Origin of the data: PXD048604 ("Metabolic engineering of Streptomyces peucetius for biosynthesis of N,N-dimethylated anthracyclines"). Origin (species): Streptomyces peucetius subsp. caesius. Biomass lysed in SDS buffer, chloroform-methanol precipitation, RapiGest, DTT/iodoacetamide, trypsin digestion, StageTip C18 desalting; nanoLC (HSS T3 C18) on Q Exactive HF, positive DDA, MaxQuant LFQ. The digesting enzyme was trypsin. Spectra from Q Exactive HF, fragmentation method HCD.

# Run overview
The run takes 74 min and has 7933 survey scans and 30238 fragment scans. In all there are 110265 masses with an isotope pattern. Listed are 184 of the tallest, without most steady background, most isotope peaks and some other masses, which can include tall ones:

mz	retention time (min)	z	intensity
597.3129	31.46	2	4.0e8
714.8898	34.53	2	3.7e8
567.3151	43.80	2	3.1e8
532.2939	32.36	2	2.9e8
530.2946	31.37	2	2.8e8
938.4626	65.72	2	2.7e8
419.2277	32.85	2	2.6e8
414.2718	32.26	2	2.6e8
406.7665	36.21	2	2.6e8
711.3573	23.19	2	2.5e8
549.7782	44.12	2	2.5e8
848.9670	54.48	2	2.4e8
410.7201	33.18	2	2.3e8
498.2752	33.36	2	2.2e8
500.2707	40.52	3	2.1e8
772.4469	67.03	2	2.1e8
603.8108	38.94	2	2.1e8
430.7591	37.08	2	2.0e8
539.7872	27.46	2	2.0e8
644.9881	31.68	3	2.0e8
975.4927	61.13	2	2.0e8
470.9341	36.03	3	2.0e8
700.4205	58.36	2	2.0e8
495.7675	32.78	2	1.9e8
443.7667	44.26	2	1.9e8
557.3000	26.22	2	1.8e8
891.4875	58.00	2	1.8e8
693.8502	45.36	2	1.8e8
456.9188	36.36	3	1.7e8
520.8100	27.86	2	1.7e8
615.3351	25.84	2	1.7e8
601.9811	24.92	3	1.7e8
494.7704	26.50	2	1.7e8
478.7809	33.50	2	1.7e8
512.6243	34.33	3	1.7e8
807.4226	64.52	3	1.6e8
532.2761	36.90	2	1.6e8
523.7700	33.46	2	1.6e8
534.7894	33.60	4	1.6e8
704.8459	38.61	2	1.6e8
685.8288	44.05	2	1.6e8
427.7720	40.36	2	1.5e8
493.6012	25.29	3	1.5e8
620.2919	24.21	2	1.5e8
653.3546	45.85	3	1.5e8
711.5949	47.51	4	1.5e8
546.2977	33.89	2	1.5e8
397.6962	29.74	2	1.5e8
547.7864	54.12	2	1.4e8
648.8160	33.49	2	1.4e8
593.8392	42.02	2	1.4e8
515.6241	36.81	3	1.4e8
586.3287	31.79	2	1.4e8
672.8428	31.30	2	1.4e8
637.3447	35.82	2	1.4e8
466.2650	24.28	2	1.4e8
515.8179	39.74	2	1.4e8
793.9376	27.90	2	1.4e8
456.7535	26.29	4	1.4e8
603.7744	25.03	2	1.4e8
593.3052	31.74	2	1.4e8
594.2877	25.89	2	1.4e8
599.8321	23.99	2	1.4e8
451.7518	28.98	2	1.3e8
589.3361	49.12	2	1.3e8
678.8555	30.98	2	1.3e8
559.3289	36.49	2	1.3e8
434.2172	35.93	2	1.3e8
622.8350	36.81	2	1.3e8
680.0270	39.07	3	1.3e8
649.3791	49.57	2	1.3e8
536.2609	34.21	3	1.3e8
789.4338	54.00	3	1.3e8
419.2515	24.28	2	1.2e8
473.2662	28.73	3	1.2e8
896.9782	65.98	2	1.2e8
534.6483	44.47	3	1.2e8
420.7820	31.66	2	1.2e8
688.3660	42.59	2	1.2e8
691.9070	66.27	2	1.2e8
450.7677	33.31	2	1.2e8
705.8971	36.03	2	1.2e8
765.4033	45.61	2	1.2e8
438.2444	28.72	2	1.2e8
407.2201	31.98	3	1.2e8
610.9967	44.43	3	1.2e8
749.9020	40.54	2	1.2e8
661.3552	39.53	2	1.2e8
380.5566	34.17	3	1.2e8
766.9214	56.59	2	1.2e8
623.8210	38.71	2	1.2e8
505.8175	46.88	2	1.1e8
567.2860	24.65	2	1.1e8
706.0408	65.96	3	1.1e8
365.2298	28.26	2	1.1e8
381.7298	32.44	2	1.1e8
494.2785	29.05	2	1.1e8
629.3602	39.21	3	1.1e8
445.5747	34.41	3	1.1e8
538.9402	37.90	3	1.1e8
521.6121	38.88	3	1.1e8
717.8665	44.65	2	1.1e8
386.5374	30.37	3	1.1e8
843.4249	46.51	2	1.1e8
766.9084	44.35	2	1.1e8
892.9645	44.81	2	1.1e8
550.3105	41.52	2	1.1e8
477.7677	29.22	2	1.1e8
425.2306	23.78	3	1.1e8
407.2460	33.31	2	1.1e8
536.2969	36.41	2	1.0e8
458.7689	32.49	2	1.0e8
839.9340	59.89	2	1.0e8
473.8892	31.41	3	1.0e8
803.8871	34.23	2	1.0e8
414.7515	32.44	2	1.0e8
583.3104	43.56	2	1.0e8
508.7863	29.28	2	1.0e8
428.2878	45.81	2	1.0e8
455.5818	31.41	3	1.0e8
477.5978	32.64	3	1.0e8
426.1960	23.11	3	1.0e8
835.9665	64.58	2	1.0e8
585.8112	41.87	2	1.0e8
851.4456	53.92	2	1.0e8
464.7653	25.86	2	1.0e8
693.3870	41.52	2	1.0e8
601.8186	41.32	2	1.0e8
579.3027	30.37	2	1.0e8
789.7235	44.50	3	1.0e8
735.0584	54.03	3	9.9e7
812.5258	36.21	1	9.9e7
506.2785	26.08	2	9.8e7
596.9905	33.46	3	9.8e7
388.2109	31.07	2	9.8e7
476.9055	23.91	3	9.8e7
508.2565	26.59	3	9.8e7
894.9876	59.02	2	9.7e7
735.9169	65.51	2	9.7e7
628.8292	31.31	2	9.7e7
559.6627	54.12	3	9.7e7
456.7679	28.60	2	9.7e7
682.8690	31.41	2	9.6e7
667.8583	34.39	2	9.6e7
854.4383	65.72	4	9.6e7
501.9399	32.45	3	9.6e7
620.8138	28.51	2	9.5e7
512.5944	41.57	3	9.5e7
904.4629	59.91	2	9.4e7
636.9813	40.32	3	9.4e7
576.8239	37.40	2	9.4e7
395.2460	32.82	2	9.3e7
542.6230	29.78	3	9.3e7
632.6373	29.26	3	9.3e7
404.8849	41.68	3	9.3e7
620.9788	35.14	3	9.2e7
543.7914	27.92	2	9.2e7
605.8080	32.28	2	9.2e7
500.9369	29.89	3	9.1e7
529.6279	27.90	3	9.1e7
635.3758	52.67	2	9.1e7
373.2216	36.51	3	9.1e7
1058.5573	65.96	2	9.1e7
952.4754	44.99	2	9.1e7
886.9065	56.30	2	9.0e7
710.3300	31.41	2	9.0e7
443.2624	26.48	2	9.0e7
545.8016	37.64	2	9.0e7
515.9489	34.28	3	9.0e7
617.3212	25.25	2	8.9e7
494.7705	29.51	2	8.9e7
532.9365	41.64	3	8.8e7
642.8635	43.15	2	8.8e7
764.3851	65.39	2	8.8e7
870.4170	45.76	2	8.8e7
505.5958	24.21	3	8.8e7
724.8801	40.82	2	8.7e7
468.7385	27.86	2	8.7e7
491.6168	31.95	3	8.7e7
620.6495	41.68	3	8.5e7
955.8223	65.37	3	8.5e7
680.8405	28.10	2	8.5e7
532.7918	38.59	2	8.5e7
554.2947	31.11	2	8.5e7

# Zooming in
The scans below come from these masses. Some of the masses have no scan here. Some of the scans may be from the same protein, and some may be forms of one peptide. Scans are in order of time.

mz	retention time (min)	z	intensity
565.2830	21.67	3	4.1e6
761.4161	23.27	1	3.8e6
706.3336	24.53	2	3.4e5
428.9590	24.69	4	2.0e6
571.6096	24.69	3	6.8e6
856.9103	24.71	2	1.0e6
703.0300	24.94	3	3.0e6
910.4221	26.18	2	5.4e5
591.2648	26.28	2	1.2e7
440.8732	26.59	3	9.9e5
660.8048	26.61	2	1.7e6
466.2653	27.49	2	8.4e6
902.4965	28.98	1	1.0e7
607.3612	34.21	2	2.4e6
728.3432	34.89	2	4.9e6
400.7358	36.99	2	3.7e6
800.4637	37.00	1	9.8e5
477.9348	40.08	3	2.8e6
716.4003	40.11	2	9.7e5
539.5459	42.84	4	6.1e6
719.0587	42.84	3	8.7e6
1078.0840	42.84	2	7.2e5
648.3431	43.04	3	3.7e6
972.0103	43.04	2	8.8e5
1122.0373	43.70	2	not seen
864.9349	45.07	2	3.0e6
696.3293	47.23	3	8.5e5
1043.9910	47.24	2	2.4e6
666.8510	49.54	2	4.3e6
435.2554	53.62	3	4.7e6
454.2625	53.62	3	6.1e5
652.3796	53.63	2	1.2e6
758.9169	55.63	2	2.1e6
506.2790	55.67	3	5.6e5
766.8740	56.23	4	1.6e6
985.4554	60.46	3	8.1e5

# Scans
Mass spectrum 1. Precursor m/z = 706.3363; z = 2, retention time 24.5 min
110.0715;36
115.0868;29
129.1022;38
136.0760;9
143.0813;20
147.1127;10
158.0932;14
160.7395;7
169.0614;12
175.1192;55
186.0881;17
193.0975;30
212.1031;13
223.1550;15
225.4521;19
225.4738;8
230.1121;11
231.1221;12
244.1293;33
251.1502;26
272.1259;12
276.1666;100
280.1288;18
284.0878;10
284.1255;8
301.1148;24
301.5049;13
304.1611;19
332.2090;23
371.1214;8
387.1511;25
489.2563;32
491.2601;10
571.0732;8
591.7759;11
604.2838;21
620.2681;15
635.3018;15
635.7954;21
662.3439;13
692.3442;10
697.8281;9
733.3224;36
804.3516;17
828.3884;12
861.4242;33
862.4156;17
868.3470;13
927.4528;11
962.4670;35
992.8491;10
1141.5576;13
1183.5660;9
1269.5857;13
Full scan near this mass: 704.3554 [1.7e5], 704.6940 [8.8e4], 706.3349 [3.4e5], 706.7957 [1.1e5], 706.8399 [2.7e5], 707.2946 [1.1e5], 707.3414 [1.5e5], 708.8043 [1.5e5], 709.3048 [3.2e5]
Potential peptides: no confident match

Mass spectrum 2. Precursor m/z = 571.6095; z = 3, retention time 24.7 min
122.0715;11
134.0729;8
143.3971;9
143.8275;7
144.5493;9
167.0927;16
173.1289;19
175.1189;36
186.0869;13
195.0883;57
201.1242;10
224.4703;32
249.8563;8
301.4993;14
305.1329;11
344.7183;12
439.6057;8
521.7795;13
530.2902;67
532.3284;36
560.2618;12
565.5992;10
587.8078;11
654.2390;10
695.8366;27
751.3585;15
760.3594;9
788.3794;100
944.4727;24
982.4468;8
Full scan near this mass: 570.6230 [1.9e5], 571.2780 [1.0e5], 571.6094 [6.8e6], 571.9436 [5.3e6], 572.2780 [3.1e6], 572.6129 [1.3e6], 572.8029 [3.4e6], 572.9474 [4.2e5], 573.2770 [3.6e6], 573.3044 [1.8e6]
Potential peptides:
1. HGQSEDQGGERPLFR	0.99
Source protein: FHA domain-containing protein (OGH68_05580, A0ABY6IL14)
Fragment annotation: 167.0927 [a2], 175.1189 [y1], 186.0869 [int GQ], 195.0883 [b2], 305.1329 [b3-H2O], 344.7183 [y5 2+], 521.7795 [y9-NH3 2+], 530.2902 [y9 2+], 532.3284 [y4], 565.5992 [precursor-H2O 3+], 587.8078 [y10 2+], 654.2390 [b6], 695.8366 [y12 2+], 751.3585 [y13-NH3 2+], 788.3794 [y14 2+]

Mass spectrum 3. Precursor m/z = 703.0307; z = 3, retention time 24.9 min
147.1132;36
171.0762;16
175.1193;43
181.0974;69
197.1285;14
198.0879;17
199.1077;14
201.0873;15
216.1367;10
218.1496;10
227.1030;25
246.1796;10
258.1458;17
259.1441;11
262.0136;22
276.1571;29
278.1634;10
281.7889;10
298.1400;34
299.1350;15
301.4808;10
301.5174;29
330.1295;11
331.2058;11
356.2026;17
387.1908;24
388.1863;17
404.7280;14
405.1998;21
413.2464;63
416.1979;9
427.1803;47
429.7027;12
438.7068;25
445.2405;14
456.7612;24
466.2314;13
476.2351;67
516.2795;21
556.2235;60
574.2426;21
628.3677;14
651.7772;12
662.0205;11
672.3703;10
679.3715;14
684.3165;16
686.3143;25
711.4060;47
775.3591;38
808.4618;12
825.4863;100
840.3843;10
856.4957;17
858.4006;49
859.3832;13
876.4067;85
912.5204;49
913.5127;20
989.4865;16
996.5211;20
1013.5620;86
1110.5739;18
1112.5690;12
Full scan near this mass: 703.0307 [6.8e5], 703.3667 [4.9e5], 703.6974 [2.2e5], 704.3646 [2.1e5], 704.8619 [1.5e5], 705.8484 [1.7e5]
Potential peptides: no peptide assigned

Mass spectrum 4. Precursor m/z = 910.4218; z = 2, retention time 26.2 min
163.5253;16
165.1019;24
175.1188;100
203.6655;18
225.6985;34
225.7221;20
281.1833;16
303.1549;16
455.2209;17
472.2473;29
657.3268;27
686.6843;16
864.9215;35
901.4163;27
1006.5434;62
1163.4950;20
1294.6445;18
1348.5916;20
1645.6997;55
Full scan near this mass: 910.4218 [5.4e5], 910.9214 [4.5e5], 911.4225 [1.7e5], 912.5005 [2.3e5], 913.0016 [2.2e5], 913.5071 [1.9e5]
Potential peptides:
1. FC(+57.02)SNC(+57.02)GAPLRGGAPAER	0.60
2. none of these	0.40
Source protein: FHA domain-containing protein (OGH68_05580, A0ABY6IL14), if the peptide is right
Fragment annotation: 175.1188 [y1], 455.2209 [y4-NH3], 472.2473 [y4], 657.3268 [y7], 901.4163 [precursor-H2O 2+], 1006.5434 [y10-NH3], 1163.4950 [b10], 1294.6445 [y13-NH3], 1348.5916 [b13], 1645.6997 [b16]

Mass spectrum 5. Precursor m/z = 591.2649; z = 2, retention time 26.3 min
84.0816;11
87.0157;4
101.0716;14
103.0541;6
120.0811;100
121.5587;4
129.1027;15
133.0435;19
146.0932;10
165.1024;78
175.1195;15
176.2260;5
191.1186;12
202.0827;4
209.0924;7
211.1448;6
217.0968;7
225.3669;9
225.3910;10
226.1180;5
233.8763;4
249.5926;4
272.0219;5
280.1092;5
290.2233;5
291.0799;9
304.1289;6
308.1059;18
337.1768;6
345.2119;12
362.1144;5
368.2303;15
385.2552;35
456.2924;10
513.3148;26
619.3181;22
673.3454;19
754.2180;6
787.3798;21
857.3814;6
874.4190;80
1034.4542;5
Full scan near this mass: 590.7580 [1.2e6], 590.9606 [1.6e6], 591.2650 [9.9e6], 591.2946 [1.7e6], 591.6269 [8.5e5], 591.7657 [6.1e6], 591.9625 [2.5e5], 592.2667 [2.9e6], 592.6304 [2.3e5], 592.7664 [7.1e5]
Potential peptides:
1. FC(+57.02)SNC(+57.02)GAPLR	0.99
Source protein: FHA domain-containing protein (OGH68_05580, A0ABY6IL14)
Fragment annotation: 120.0811 [F immonium], 133.0435 [C(cam) immonium], 175.1195 [y1], 202.0827 [int SN], 211.1448 [int PL], 226.1180 [int GAP], 280.1092 [a2], 308.1059 [b2], 337.1768 [y6 2+], 362.1144 [int C(+57.02)SN], 368.2303 [y3-NH3], 385.2552 [y3], 456.2924 [y4], 513.3148 [y5], 673.3454 [y6], 874.4190 [y8], 1034.4542 [y9]

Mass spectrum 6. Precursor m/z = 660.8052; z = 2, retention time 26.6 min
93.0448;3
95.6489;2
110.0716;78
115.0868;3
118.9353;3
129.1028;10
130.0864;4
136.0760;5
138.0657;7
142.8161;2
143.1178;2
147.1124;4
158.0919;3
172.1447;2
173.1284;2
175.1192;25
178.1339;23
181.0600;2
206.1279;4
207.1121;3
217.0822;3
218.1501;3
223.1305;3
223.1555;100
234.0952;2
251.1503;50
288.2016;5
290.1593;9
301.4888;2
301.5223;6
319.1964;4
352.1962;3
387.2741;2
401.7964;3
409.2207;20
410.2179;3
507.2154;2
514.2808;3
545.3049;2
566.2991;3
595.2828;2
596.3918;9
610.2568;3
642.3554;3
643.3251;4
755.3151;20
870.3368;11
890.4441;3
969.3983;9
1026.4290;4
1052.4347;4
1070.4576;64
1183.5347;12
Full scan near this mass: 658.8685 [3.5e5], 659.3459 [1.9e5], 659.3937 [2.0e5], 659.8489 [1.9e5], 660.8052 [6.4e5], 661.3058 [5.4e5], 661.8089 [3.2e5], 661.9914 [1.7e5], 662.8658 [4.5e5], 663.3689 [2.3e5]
Potential peptides:
1. HITVDC(+57.02)ADAYR	0.99
Fragment annotation: 110.0716 [H immonium], 136.0760 [Y immonium], 158.0919 [y1-NH3], 175.1192 [y1], 223.1555 [a2], 251.1503 [b2], 352.1962 [b3], 409.2207 [y3], 507.2154 [y4-NH3], 566.2991 [b5], 595.2828 [y5], 755.3151 [y6], 870.3368 [y7], 969.3983 [y8], 1052.4347 [y9-H2O], 1070.4576 [y9], 1183.5347 [y10]

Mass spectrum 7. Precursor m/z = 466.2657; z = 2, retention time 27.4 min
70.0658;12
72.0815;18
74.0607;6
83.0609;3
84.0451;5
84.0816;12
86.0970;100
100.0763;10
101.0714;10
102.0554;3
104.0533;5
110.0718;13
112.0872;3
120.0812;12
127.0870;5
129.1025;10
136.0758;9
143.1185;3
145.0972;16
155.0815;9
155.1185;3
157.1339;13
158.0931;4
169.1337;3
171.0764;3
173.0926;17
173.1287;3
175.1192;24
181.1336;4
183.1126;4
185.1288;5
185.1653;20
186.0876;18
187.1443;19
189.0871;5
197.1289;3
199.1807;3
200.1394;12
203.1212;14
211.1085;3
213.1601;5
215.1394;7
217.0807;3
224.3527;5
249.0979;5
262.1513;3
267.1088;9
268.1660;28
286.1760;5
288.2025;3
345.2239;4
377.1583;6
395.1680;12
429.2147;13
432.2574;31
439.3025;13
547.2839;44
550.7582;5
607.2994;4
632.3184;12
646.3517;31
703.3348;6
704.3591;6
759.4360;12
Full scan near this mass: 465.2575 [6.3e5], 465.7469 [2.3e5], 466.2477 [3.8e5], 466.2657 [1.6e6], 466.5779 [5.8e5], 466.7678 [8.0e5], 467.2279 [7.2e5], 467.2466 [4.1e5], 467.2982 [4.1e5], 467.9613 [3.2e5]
Potential peptides:
1. ATLVDGTVR	0.99
Source protein: Dihydroxy-acid dehydratase (ilvD, A0ABY6I9G1)
Fragment annotation: 72.0815 [V immonium], 74.0607 [T immonium], 86.0970 [L/I immonium], 112.0872 [R-NH3 immonium], 145.0972 [a2], 155.0815 [b2-H2O], 158.0931 [y1-NH3], 173.0926 [b2], 175.1192 [y1], 185.1653 [int LV-CO], 187.1443 [int TL-CO], 197.1289 [int TL-H2O], 213.1601 [int LV], 215.1394 [int TL], 268.1660 [b3-H2O], 286.1760 [b3], 432.2574 [y4], 547.2839 [y5], 646.3517 [y6], 759.4360 [y7]

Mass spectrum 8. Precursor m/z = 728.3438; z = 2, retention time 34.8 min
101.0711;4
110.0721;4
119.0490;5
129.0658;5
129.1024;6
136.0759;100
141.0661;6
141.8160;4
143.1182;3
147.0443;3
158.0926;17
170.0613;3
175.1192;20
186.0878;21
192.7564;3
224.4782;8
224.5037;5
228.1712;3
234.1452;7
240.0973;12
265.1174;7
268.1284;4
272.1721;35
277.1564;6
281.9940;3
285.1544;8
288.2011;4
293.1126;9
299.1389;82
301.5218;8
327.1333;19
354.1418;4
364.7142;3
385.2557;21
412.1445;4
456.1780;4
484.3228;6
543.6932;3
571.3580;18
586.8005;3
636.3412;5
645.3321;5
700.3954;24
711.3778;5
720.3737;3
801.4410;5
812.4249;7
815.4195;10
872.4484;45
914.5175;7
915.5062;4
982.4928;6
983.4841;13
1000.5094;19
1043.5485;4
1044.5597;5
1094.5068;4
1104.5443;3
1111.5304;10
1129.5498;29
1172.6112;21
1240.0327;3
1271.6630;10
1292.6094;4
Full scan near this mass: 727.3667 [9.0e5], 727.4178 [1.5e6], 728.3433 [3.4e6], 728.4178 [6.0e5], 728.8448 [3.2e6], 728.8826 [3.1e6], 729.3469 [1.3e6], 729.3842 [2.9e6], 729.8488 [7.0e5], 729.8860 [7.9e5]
Potential peptides:
1. YYEQGDESVLPR	0.99
Source protein: Dihydroxy-acid dehydratase (ilvD, A0ABY6I9G1)
Fragment annotation: 101.0711 [Q immonium], 136.0759 [Y immonium], 158.0926 [y1-NH3], 175.1192 [y1], 265.1174 [int YE-CO], 272.1721 [y2], 293.1126 [int YE], 299.1389 [a2], 327.1333 [b2], 385.2557 [y3], 456.1780 [b3], 484.3228 [y4], 571.3580 [y5], 700.3954 [y6], 815.4195 [y7], 872.4484 [y8], 982.4928 [y9-H2O], 983.4841 [y9-NH3], 1000.5094 [y9], 1111.5304 [y10-H2O], 1129.5498 [y10], 1292.6094 [y11]
Another precursor seems to contribute: NAVEEIRPWQSK, 2+, precursor 728.88. Ions: 186.0878 [b2], 234.1452 [y2], 285.1544 [b3], 645.3321 [y5], 801.4410 [y6], 812.4249 [b7], 914.5175 [y7], 1172.6112 [y9]

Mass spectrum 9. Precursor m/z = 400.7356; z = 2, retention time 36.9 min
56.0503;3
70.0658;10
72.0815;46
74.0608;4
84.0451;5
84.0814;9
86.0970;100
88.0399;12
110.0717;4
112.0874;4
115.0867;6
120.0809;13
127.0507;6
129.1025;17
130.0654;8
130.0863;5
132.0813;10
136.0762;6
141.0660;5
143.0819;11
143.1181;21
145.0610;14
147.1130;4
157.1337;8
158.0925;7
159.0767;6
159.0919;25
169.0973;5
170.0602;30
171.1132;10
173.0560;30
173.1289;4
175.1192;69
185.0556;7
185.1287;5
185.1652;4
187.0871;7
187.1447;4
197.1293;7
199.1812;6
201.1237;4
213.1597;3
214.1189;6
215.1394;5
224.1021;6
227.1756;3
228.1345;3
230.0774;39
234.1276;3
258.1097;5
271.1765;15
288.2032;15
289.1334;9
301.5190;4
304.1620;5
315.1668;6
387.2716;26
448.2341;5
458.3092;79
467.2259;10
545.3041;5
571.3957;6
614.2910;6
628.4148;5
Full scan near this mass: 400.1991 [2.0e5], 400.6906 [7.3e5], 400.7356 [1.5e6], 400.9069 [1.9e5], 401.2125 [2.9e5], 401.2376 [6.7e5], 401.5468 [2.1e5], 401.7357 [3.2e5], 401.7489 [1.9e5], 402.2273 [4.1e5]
Potential peptides:
1. DGGLAVLR	0.99
Source protein: Dihydroxy-acid dehydratase (ilvD, A0ABY6I9G1)
Fragment annotation: 72.0815 [V immonium], 86.0970 [L/I immonium], 88.0399 [a1], 112.0874 [R-NH3 immonium], 143.1181 [int GL-CO], 145.0610 [a2], 157.1337 [int LA-CO], 158.0925 [y1-NH3], 171.1132 [int GL], 173.0560 [b2], 175.1192 [y1], 185.1287 [int LA], 185.1652 [int VL-CO], 213.1597 [int VL], 228.1345 [int GGL], 230.0774 [b3], 271.1765 [y2-NH3], 288.2032 [y2], 387.2716 [y3], 458.3092 [y4], 571.3957 [y5], 628.4148 [y6]

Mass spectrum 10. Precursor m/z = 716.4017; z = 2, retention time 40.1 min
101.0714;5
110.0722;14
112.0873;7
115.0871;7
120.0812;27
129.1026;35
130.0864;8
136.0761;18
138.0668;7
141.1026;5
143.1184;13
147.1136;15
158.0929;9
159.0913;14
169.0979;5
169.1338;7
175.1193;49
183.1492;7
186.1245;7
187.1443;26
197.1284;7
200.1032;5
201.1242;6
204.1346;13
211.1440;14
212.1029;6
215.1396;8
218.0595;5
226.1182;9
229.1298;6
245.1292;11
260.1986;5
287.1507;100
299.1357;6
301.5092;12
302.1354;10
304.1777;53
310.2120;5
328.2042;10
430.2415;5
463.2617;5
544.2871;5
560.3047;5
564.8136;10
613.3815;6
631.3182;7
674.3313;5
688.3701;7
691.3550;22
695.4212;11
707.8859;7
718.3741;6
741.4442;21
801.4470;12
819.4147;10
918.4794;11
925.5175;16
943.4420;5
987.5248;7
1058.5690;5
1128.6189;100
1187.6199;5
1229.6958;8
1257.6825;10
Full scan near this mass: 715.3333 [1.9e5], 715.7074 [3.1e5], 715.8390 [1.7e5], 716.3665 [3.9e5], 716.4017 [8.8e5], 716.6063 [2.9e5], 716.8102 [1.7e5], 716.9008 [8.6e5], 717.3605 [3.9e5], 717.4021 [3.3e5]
Potential peptides:
1. FRPLVQPNSFAR	0.90
Fragment annotation: 101.0714 [Q immonium], 112.0873 [R-NH3 immonium], 120.0812 [F immonium], 158.0929 [y1-NH3], 175.1193 [y1], 183.1492 [int PL-CO], 211.1440 [int PL], 212.1029 [int PN], 226.1182 [int QP], 229.1298 [y2-NH3], 287.1507 [b2-NH3], 299.1357 [int PNS], 304.1777 [b2], 310.2120 [int PLV], 564.8136 [y10 2+], 613.3815 [b5], 674.3313 [y6-NH3], 691.3550 [y6], 707.8859 [precursor-NH3 2+], 741.4442 [b6], 819.4147 [y7], 918.4794 [y8], 1128.6189 [y10], 1257.6825 [b11]

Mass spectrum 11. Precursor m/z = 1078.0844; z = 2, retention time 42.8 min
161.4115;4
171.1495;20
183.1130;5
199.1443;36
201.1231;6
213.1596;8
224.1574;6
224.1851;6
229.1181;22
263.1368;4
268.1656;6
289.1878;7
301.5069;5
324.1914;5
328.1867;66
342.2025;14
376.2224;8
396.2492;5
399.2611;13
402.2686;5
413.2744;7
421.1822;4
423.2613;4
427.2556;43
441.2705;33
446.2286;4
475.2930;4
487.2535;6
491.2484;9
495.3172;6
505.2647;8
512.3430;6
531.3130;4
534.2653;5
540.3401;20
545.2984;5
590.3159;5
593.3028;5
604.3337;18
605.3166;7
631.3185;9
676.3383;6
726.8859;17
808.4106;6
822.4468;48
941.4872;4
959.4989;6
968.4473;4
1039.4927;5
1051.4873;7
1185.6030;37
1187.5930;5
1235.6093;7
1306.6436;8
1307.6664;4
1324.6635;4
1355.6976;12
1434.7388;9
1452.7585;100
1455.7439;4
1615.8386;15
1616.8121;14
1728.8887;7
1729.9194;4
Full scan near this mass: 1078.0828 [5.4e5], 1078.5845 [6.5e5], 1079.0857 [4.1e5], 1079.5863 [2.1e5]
Potential peptides:
1. VVEVLYPGLPEHPGHEIAAK	0.99
Fragment annotation: 171.1495 [a2], 199.1443 [b2], 201.1231 [y2-NH3], 213.1596 [int VL], 229.1181 [int VE], 268.1656 [int PGL], 289.1878 [y3], 324.1914 [int EVL-H2O], 328.1867 [b3], 342.2025 [int EVL], 376.2224 [int VLY], 399.2611 [a4], 402.2686 [y4], 421.1822 [int EHPG], 427.2556 [b4], 441.2705 [int VEVL], 505.2647 [int EVLY], 512.3430 [a5], 531.3130 [y5], 534.2653 [int PGHEI], 540.3401 [b5], 593.3028 [y11 2+], 631.3185 [int PGLPEH], 726.8859 [y14 2+], 808.4106 [y15 2+], 822.4468 [y8], 941.4872 [y9-H2O], 959.4989 [y9], 1185.6030 [y11], 1355.6976 [y13], 1434.7388 [y14-H2O], 1452.7585 [y14], 1615.8386 [y15], 1728.8887 [y16]

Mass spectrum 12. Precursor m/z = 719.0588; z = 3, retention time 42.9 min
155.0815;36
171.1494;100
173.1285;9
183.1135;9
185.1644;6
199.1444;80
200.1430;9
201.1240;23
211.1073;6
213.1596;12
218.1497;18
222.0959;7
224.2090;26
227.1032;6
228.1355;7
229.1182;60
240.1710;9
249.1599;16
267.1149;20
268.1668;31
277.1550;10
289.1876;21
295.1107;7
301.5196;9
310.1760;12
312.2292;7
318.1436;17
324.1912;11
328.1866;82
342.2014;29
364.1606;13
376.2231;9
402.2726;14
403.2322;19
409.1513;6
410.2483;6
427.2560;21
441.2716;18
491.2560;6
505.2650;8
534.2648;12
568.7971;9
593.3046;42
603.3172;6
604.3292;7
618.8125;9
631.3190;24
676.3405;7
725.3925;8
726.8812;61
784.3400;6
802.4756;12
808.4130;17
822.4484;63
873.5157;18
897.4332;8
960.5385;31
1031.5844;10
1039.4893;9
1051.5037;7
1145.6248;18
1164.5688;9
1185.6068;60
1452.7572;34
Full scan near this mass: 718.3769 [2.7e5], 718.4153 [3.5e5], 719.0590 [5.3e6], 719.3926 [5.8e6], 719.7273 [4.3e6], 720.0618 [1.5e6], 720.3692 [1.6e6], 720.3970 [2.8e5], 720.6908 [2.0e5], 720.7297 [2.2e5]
The same neutral mass as scan 11, at another charge and at about the same time. Recurring here: that scan's y3, y4, y8, y11, y11 2+, y14, y14 2+ and y15 2+.
Potential peptides:
1. VVEVLYPGLPEHPGHEIAAK	0.99
Fragment annotation: 155.0815 [int PG], 171.1494 [a2], 185.1644 [int VL-CO], 199.1444 [b2], 201.1240 [y2-NH3], 211.1073 [int VE-H2O], 213.1596 [int VL], 218.1497 [y2], 227.1032 [int PE], 229.1182 [int VE], 249.1599 [int LY-CO], 268.1668 [int PGL], 277.1550 [int LY], 289.1876 [y3], 310.1760 [b3-H2O], 318.1436 [int YPG], 324.1912 [int EVL-H2O], 328.1866 [b3], 342.2014 [int EVL], 364.1606 [int PEH], 376.2231 [int VLY], 402.2726 [y4], 427.2560 [b4], 441.2716 [int VEVL], 505.2650 [int EVLY], 534.2648 [int PGHEI], 593.3046 [y11 2+], 631.3190 [int PGLPEH], 725.3925 [y7], 726.8812 [y14 2+], 808.4130 [y15 2+], 822.4484 [y8], 1185.6068 [y11], 1452.7572 [y14]

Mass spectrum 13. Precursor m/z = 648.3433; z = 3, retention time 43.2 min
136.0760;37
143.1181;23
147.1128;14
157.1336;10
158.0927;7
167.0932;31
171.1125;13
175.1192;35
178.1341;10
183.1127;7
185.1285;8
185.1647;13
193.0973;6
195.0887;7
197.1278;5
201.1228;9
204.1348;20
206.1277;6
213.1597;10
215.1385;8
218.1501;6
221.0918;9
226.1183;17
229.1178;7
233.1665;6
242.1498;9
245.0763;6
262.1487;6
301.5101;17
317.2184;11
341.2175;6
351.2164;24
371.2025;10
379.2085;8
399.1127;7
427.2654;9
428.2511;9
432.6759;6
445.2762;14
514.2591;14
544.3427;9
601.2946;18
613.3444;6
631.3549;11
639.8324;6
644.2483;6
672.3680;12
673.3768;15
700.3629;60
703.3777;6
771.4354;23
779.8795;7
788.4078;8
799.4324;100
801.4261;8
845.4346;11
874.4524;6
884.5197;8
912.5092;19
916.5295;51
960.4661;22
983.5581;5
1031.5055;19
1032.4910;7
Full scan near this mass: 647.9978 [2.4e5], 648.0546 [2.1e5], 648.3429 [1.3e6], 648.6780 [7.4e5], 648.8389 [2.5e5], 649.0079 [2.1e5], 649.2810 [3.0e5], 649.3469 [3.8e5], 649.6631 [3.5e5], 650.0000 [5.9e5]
Potential peptides:
1. ERIDSVVLAN(+0.98)GDEVQIGK	0.90
Source protein: FHA domain-containing protein (OGH68_05580, A0ABY6IL14)
Fragment annotation: 143.1181 [int IG-CO], 147.1128 [y1], 157.1336 [int LA-CO], 171.1125 [int IG], 185.1285 [int LA], 185.1647 [int VL-CO], 201.1228 [int ID-CO], 204.1348 [y2], 213.1597 [int VL], 229.1178 [int ID], 242.1498 [int QI], 245.0763 [int DE], 317.2184 [y3], 341.2175 [int VQI], 427.2654 [y4-H2O], 428.2511 [y4-NH3], 445.2762 [y4], 514.2591 [b4], 544.3427 [y5], 601.2946 [b5], 672.3680 [a6], 673.3768 [y6], 700.3629 [b6], 771.4354 [a7], 788.4078 [y7], 799.4324 [b7], 845.4346 [y8], 884.5197 [a8], 912.5092 [b8], 960.4661 [y9], 983.5581 [b9], 1031.5055 [y10]

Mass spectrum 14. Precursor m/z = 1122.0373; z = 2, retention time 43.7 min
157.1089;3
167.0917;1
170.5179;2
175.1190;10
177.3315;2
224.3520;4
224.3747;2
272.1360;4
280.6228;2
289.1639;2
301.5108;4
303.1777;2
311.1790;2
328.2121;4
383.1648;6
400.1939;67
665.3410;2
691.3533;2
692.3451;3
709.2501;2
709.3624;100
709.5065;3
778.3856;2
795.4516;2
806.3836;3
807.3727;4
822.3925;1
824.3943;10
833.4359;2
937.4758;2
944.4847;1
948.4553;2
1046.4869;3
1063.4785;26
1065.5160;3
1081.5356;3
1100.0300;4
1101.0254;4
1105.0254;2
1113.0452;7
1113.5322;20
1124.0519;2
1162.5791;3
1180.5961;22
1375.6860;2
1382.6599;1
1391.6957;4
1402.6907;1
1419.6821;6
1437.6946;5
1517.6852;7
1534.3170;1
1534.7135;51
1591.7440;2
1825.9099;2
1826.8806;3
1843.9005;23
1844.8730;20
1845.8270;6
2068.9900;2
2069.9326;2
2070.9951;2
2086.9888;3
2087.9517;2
Potential peptides:
1. RGADGGFTVSDVGSLN(+0.98)GTYVNR	0.99
Source protein: FHA domain-containing protein (OGH68_05580, A0ABY6IL14)
Fragment annotation: 157.1089 [y1-H2O], 175.1190 [y1], 272.1360 [y2-NH3], 289.1639 [y2], 383.1648 [b4-NH3], 400.1939 [b4], 691.3533 [y6-H2O], 692.3451 [y6-NH3], 709.3624 [y6], 806.3836 [y7-H2O], 807.3727 [y7-NH3], 824.3943 [y7], 937.4758 [y8], 948.4553 [b10], 1063.4785 [b11], 1081.5356 [y10], 1113.0452 [precursor-H2O 2+], 1113.5322 [precursor-NH3 2+], 1162.5791 [y11-H2O], 1180.5961 [y11], 1382.6599 [y13], 1391.6957 [a15], 1419.6821 [b15], 1517.6852 [b16-NH3], 1534.7135 [b16], 1591.7440 [b17], 1826.8806 [y18-NH3], 1843.9005 [y18], 2068.9900 [b21], 2069.9326 [y21-NH3], 2086.9888 [y21]

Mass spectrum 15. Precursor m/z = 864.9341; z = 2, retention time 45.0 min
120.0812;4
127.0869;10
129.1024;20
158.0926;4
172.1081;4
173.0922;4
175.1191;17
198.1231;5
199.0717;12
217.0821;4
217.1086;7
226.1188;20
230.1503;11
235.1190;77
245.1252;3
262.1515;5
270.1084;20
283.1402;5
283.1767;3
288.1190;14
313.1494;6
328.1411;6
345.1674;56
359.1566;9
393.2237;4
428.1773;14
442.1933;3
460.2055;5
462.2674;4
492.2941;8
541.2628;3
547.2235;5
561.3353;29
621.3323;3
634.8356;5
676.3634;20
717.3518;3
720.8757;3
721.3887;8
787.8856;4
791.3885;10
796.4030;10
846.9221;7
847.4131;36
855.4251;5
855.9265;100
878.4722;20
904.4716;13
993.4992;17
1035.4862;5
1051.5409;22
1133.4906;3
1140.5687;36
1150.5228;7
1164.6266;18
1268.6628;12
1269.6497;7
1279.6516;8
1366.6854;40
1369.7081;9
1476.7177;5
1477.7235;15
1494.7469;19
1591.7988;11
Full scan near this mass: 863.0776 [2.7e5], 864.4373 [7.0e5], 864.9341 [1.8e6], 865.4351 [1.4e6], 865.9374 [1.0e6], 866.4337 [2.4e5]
Potential peptides:
1. HPQSDIFLDDVTVSR	0.99
Source protein: FHA domain-containing protein (OGH68_05580, A0ABY6IL14)
Fragment annotation: 120.0812 [F immonium], 158.0926 [y1-NH3], 175.1191 [y1], 198.1231 [int PQ-CO], 217.1086 [b2-H2O], 226.1188 [int PQ], 235.1190 [b2], 245.1252 [y2-NH3], 262.1515 [y2], 313.1494 [int PQS], 345.1674 [b3-H2O], 428.1773 [int PQSD], 462.2674 [y4], 541.2628 [int PQSDI], 547.2235 [b5-H2O], 561.3353 [y5], 676.3634 [y6], 787.8856 [y14-NH3 2+], 791.3885 [y7], 796.4030 [y14 2+], 855.9265 [precursor-H2O 2+], 904.4716 [y8], 1035.4862 [b9-H2O], 1051.5409 [y9], 1150.5228 [b10-H2O], 1164.6266 [y10], 1279.6516 [y11], 1366.6854 [y12], 1477.7235 [y13-NH3], 1494.7469 [y13], 1591.7988 [y14]

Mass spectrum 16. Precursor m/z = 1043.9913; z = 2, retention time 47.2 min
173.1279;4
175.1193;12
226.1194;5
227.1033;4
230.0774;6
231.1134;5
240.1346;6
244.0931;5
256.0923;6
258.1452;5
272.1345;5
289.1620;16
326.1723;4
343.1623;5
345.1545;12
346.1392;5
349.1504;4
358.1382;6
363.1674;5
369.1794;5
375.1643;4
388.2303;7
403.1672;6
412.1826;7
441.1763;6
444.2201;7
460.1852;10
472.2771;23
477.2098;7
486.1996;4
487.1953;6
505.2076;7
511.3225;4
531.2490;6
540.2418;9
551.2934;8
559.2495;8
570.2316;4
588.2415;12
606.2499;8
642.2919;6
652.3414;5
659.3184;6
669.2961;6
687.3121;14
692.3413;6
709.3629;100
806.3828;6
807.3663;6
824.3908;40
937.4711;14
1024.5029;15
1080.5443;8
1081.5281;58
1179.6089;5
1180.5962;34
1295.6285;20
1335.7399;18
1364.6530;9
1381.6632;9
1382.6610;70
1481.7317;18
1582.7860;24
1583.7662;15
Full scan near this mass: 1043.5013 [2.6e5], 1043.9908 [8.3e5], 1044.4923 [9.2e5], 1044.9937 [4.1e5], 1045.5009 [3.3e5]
Against scan 14, this peptide measures about 156.09 Da lighter. Recurring here: scan 14's y1, y2, y6, y7, y8, y10, y11 and y13.
Potential peptides:
1. GADGGFTVSDVGSLN(+0.98)GTYVNR	0.99
Source protein: FHA domain-containing protein (OGH68_05580, A0ABY6IL14)
Fragment annotation: 175.1193 [y1], 230.0774 [int DGG], 240.1346 [int GSL-H2O], 244.0931 [b3], 258.1452 [int GSL], 272.1345 [y2-NH3], 289.1620 [y2], 358.1382 [b5], 363.1674 [int GGFT], 388.2303 [y3], 477.2098 [a6], 487.1953 [b6-H2O], 505.2076 [b6], 551.2934 [y4], 588.2415 [b7-H2O], 606.2499 [b7], 652.3414 [y5], 687.3121 [b8-H2O], 692.3413 [y6-NH3], 709.3629 [y6], 806.3828 [y7-H2O], 807.3663 [y7-NH3], 824.3908 [y7], 937.4711 [y8], 1024.5029 [y9], 1081.5281 [y10], 1180.5962 [y11], 1295.6285 [y12], 1364.6530 [y13-H2O], 1382.6610 [y13], 1481.7317 [y14], 1582.7860 [y15]

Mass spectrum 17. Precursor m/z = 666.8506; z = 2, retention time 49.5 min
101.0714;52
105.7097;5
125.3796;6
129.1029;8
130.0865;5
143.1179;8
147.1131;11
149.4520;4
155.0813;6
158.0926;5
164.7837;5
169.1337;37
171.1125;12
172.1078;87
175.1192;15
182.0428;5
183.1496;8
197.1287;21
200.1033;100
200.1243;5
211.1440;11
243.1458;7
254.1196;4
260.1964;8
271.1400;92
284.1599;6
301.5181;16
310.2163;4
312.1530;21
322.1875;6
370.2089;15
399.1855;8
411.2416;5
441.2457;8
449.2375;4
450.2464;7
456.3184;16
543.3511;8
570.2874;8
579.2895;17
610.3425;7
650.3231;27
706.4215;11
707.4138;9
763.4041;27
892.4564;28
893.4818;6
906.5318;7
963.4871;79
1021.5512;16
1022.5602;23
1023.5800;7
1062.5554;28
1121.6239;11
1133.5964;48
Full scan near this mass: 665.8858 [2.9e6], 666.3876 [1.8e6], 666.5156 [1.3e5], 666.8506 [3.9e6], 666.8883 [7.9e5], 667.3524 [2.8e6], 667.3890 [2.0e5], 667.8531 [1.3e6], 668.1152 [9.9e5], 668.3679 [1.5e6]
Potential peptides:
1. (+57.02)-AAAVAELAEQFR	0.70
2. none of these	0.30
Fragment annotation: 101.0714 [a1], 143.1179 [int AV-CO], 158.0926 [y1-NH3], 171.1125 [int AV], 172.1078 [a2], 175.1192 [y1], 200.1033 [b2], 243.1458 [a3], 271.1400 [b3], 322.1875 [y2], 370.2089 [b4], 441.2457 [b5], 450.2464 [y3], 570.2874 [b6], 579.2895 [y4], 650.3231 [y5], 763.4041 [y6], 892.4564 [y7], 963.4871 [y8], 1062.5554 [y9], 1133.5964 [y10]

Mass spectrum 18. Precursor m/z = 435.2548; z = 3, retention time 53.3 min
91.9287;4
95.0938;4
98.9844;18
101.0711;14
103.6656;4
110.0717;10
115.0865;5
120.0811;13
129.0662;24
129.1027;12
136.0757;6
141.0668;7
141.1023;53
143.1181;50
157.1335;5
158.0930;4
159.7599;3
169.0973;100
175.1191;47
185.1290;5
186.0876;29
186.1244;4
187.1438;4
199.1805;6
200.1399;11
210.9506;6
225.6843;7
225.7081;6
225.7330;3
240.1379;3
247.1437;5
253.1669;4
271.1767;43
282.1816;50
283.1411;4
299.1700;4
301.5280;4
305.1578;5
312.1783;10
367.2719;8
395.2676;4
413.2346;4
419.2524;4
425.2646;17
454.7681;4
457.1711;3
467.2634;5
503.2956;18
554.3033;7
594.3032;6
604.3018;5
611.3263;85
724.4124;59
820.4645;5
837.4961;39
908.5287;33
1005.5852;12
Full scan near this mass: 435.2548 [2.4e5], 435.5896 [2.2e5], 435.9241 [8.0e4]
Potential peptides:
1. AGGIPALLGELHR	0.99
Source protein: Dihydroxy-acid dehydratase (ilvD, A0ABY6I9G1)
Fragment annotation: 101.0711 [a2], 110.0717 [H immonium], 129.0662 [b2], 141.1023 [int PA-CO], 157.1335 [int AL-CO], 158.0930 [a3], 169.0973 [int PA], 175.1191 [y1], 185.1290 [int AL], 186.0876 [b3], 271.1767 [a4], 282.1816 [int IPA], 299.1700 [b4], 312.1783 [y2], 395.2676 [int IPAL], 419.2524 [y7 2+], 425.2646 [y3], 454.7681 [y8 2+], 467.2634 [b6], 503.2956 [y9 2+], 554.3033 [y4], 594.3032 [y5-NH3], 611.3263 [y5], 724.4124 [y6], 820.4645 [y7-NH3], 837.4961 [y7], 908.5287 [y8], 1005.5852 [y9]

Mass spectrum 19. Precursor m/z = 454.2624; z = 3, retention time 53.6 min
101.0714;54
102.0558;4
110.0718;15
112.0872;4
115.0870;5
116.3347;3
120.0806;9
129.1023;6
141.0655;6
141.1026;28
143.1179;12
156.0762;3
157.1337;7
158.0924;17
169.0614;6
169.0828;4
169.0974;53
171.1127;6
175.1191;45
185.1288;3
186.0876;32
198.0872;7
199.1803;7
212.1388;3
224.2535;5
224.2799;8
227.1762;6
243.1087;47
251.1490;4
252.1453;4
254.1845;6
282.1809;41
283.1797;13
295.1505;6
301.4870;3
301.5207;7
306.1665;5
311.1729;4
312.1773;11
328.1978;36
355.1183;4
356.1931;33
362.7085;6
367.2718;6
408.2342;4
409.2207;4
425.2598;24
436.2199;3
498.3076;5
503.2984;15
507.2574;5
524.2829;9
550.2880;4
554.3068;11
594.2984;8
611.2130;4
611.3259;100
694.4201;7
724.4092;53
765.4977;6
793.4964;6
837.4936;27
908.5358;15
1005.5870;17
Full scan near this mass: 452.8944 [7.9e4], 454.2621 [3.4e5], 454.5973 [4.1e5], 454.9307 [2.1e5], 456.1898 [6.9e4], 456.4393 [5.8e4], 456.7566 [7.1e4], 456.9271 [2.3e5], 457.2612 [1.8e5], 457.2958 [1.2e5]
Against scan 18, this peptide measures about 57.02 Da heavier. Recurring here: scan 18's y3, y4, y5, y6, y7, y8, y9 and y9 2+. Shifted by that mass: that scan's b2 to 186.0876, b3 to 243.1087, b4 to 356.1931, b6 to 524.2829.
Potential peptides:
1. (+57.02)-AGGIPALLGELHR	0.70
2. none of these	0.30
Source protein: Dihydroxy-acid dehydratase (ilvD, A0ABY6I9G1), if the peptide is right
Fragment annotation: 101.0714 [a1], 102.0558 [E immonium], 110.0718 [H immonium], 112.0872 [R-NH3 immonium], 141.1026 [int PA-CO], 143.1179 [int GI-CO], 157.1337 [int AL-CO], 158.0924 [a2], 169.0974 [int PA], 171.1127 [int GI], 175.1191 [y1], 185.1288 [int AL], 186.0876 [b2], 199.1803 [int LL-CO], 227.1762 [int LL], 243.1087 [b3], 251.1490 [int LH], 282.1809 [int IPA], 295.1505 [y2-NH3], 306.1665 [y5 2+], 312.1773 [y2], 328.1978 [a4], 356.1931 [b4], 362.7085 [y6 2+], 408.2342 [y3-NH3], 425.2598 [y3], 503.2984 [y9 2+], 524.2829 [b6], 554.3068 [y4], 594.2984 [y5-NH3], 611.3259 [y5], 724.4092 [y6], 837.4936 [y7], 908.5358 [y8], 1005.5870 [y9]

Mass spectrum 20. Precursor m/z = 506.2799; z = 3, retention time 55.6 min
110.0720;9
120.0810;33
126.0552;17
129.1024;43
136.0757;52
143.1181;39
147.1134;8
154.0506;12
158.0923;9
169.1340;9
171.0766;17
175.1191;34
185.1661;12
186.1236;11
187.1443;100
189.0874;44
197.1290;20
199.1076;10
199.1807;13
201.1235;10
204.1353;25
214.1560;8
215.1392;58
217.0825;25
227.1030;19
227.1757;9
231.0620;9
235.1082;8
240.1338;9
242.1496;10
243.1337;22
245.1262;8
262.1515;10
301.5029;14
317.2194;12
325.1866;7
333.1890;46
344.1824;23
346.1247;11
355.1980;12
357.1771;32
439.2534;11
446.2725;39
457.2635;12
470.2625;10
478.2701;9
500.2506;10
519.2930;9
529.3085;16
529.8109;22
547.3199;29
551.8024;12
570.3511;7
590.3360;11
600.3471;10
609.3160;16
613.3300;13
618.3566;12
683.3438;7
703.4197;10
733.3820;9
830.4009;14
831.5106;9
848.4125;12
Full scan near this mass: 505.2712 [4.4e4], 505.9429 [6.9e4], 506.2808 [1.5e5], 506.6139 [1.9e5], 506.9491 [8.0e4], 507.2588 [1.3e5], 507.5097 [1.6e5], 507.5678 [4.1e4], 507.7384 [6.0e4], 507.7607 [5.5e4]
Potential peptides:
1. TIELLVDDATLASR	0.99
Source protein: Dihydroxy-acid dehydratase (ilvD, A0ABY6I9G1)
Fragment annotation: 158.0923 [y1-NH3], 175.1191 [y1], 187.1443 [a2], 197.1290 [b2-H2O], 199.1807 [int LL-CO], 215.1392 [b2], 227.1757 [int LL], 231.0620 [int DD], 243.1337 [int IE], 245.1262 [y2-NH3], 262.1515 [y2], 333.1890 [y3], 344.1824 [b3], 439.2534 [b4-H2O], 446.2725 [y4], 457.2635 [b4], 529.3085 [y5-H2O], 547.3199 [y5], 570.3511 [b5], 600.3471 [y6-H2O], 618.3566 [y6], 733.3820 [y7], 830.4009 [y8-H2O], 848.4125 [y8]

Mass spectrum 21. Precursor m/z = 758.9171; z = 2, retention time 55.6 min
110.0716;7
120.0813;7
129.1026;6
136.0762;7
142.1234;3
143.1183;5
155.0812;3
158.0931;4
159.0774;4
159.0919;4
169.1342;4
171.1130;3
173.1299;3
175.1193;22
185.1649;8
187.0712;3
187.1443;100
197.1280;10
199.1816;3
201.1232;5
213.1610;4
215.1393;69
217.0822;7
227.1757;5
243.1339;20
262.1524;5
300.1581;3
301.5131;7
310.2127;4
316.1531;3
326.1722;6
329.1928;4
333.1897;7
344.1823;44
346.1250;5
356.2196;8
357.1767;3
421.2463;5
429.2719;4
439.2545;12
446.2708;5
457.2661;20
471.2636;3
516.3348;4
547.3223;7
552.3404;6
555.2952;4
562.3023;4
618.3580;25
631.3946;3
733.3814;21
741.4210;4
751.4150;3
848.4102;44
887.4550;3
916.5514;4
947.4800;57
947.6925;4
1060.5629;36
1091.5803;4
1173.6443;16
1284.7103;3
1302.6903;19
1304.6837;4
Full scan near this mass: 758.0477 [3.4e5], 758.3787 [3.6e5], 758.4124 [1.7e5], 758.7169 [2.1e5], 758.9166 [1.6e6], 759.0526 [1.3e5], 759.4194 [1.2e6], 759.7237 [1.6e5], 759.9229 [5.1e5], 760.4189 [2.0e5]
Same neutral mass as scan 20, at another charge and at about the same time. Recurring here: that scan's y1, y2, y3, y4, y5, y6, y7 and y8.
Potential peptides:
1. TIELLVDDATLASR	0.99
Source protein: Dihydroxy-acid dehydratase (ilvD, A0ABY6I9G1)
Fragment annotation: 158.0931 [y1-NH3], 159.0774 [int AS], 175.1193 [y1], 185.1649 [int LV-CO], 187.0712 [int DA], 187.1443 [a2], 197.1280 [b2-H2O], 199.1816 [int LL-CO], 213.1610 [int LV], 215.1393 [b2], 227.1757 [int LL], 243.1339 [int IE], 262.1524 [y2], 326.1722 [b3-H2O], 333.1897 [y3], 344.1823 [b3], 356.2196 [int IEL], 429.2719 [a4], 439.2545 [b4-H2O], 446.2708 [y4], 457.2661 [b4], 547.3223 [y5], 552.3404 [b5-H2O], 618.3580 [y6], 733.3814 [y7], 848.4102 [y8], 947.4800 [y9], 1060.5629 [y10], 1173.6443 [y11], 1302.6903 [y12]

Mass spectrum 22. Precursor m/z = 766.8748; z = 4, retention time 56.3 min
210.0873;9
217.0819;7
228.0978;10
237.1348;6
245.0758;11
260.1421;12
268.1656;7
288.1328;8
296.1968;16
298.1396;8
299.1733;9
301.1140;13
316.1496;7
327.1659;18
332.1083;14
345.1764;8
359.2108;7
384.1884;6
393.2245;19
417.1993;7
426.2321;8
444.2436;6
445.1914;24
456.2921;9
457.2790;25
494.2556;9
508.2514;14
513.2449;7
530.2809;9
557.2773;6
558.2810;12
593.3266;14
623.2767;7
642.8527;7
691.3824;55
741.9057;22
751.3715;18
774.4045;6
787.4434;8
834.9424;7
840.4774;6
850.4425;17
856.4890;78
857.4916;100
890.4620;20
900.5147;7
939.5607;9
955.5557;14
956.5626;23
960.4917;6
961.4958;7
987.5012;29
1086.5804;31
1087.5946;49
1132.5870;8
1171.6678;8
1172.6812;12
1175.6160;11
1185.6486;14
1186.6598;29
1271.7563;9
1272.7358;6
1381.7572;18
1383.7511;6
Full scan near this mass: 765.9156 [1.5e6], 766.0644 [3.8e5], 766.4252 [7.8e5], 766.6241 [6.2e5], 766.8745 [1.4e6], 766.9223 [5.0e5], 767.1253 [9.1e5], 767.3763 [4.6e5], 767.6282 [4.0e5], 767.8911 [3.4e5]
Potential peptides:
1. LSDEIN(+0.98)GQYGTDTWTPVVVHVKDDFAR as its M+1 isotope	0.85
2. LSDEINGQ(+0.98)YGTDTWTPVVVHVKDDFAR as its M+1 isotope	0.05
Fragment annotation for the first candidate: 296.1968 [int PVV], 298.1396 [b3-H2O], 301.1140 [int N(+0.98)GQ], 316.1496 [b3], 332.1083 [int SDE], 393.2245 [y3], 417.1993 [a4], 445.1914 [b4], 494.2556 [y8 2+], 508.2514 [y4], 530.2809 [a5], 558.2810 [b5], 593.3266 [y10 2+], 623.2767 [y5], 642.8527 [y11 2+], 691.3824 [y12 2+], 741.9057 [y13 2+], 751.3715 [y6], 834.9424 [y14 2+], 850.4425 [y7], 987.5012 [y8], 1086.5804 [y9], 1185.6486 [y10], 1186.6598 [y10 iso1], 1381.7572 [y12]

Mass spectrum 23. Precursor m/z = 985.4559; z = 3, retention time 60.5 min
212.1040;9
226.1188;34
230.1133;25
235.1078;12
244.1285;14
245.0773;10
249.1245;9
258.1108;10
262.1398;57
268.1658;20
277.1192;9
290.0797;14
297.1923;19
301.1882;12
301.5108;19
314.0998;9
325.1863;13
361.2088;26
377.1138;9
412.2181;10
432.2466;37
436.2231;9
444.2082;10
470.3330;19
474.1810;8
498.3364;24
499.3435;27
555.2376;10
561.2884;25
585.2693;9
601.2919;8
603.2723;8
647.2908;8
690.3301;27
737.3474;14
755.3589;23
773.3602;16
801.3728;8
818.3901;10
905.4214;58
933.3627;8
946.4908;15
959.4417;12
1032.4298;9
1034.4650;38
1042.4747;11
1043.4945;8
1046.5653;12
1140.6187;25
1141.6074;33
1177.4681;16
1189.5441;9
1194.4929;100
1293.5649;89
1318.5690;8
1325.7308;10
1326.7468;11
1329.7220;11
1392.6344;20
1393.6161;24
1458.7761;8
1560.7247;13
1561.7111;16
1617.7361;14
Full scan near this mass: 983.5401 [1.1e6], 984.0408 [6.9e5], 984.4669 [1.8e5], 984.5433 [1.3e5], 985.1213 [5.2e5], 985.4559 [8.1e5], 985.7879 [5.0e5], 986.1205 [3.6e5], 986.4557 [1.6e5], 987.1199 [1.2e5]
Potential peptides:
1. TAGVDESIWTFEGPAVVC(+57.02)ESQEEAVDK as its M+1 isotope	0.99
Source protein: Dihydroxy-acid dehydratase (ilvD, A0ABY6I9G1)
Fragment annotation: 212.1040 [b3-H2O], 226.1188 [int GPA], 230.1133 [b3], 244.1285 [y2-H2O], 245.0773 [int DE], 249.1245 [int TF], 258.1108 [int QE], 262.1398 [y2], 268.1658 [int PAV], 277.1192 [int FE], 290.0797 [int C(+57.02)E], 325.1863 [int GPAV], 361.2088 [y3], 377.1138 [int C(+57.02)ES], 432.2466 [y4], 444.2082 [b5], 474.1810 [int ESQE], 555.2376 [b6-H2O], 561.2884 [y5], 647.2908 [y11 2+], 690.3301 [y6], 755.3589 [b8-H2O], 773.3602 [b8], 818.3901 [y7], 905.4214 [y8], 959.4417 [b9], 1034.4650 [y9], 1042.4747 [b10-H2O], 1177.4681 [y10-NH3], 1189.5441 [b11-H2O], 1194.4929 [y10], 1293.5649 [y11], 1392.6344 [y12], 1393.6161 [b13], 1560.7247 [y14], 1561.7111 [b15], 1617.7361 [y15]

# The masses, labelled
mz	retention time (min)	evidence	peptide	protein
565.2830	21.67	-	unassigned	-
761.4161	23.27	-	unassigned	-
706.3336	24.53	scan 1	unassigned	-
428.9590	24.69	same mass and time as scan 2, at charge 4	HGQSEDQGGERPLFR	FHA domain-containing protein (A0ABY6IL14)
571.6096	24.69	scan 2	HGQSEDQGGERPLFR	FHA domain-containing protein (A0ABY6IL14)
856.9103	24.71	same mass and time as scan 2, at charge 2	HGQSEDQGGERPLFR	FHA domain-containing protein (A0ABY6IL14)
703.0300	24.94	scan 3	unassigned	-
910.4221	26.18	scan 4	FC(+57.02)SNC(+57.02)GAPLRGGAPAER (uncertain)	FHA domain-containing protein (A0ABY6IL14), if the peptide is right
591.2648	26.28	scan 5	FC(+57.02)SNC(+57.02)GAPLR	FHA domain-containing protein (A0ABY6IL14)
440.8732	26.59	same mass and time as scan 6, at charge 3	HITVDC(+57.02)ADAYR	-
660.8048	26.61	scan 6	HITVDC(+57.02)ADAYR	-
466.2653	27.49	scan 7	ATLVDGTVR	ilvD
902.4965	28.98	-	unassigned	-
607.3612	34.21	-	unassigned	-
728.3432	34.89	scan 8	YYEQGDESVLPR	ilvD
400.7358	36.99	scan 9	DGGLAVLR	ilvD
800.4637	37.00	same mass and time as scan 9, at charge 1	DGGLAVLR	ilvD
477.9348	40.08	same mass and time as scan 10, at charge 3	FRPLVQPNSFAR	-
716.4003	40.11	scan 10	FRPLVQPNSFAR	-
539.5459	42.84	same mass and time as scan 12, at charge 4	VVEVLYPGLPEHPGHEIAAK	-
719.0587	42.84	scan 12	VVEVLYPGLPEHPGHEIAAK	-
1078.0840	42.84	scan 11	VVEVLYPGLPEHPGHEIAAK	-
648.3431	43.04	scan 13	ERIDSVVLAN(+0.98)GDEVQIGK	FHA domain-containing protein (A0ABY6IL14)
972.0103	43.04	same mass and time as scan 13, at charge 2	ERIDSVVLAN(+0.98)GDEVQIGK	FHA domain-containing protein (A0ABY6IL14)
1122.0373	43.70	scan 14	RGADGGFTVSDVGSLN(+0.98)GTYVNR	FHA domain-containing protein (A0ABY6IL14)
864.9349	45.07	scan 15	HPQSDIFLDDVTVSR	FHA domain-containing protein (A0ABY6IL14)
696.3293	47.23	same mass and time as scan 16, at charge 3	GADGGFTVSDVGSLN(+0.98)GTYVNR	FHA domain-containing protein (A0ABY6IL14)
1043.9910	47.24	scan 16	GADGGFTVSDVGSLN(+0.98)GTYVNR	FHA domain-containing protein (A0ABY6IL14)
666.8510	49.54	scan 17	(+57.02)-AAAVAELAEQFR (uncertain)	-
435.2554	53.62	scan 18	AGGIPALLGELHR	ilvD
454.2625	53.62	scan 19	(+57.02)-AGGIPALLGELHR (uncertain)	ilvD, if the peptide is right
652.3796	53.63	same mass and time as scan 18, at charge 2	AGGIPALLGELHR	ilvD
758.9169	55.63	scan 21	TIELLVDDATLASR	ilvD
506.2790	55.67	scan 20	TIELLVDDATLASR	ilvD
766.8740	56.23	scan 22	LSDEIN(+0.98)GQYGTDTWTPVVVHVKDDFAR as its M+1 isotope	-
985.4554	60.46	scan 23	TAGVDESIWTFEGPAVVC(+57.02)ESQEEAVDK as its M+1 isotope	ilvD

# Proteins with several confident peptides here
- Scans 2, 5, 13, 14, 15 and 16: 6 peptides of FHA domain-containing protein (OGH68_05580, A0ABY6IL14). These scans cover residues 59-73, 152-161, 239-253 and 260-299 of its 311 residues. Scan 4 may belong here too.
- Scans 7, 8, 9, 18, 20, 21 and 23: 6 peptides of Dihydroxy-acid dehydratase (ilvD, A0ABY6I9G1). These scans cover residues 154-162, 248-259, 334-346, 425-432, 444-470 and 561-574 of its 617 residues. Scan 19 may belong here too.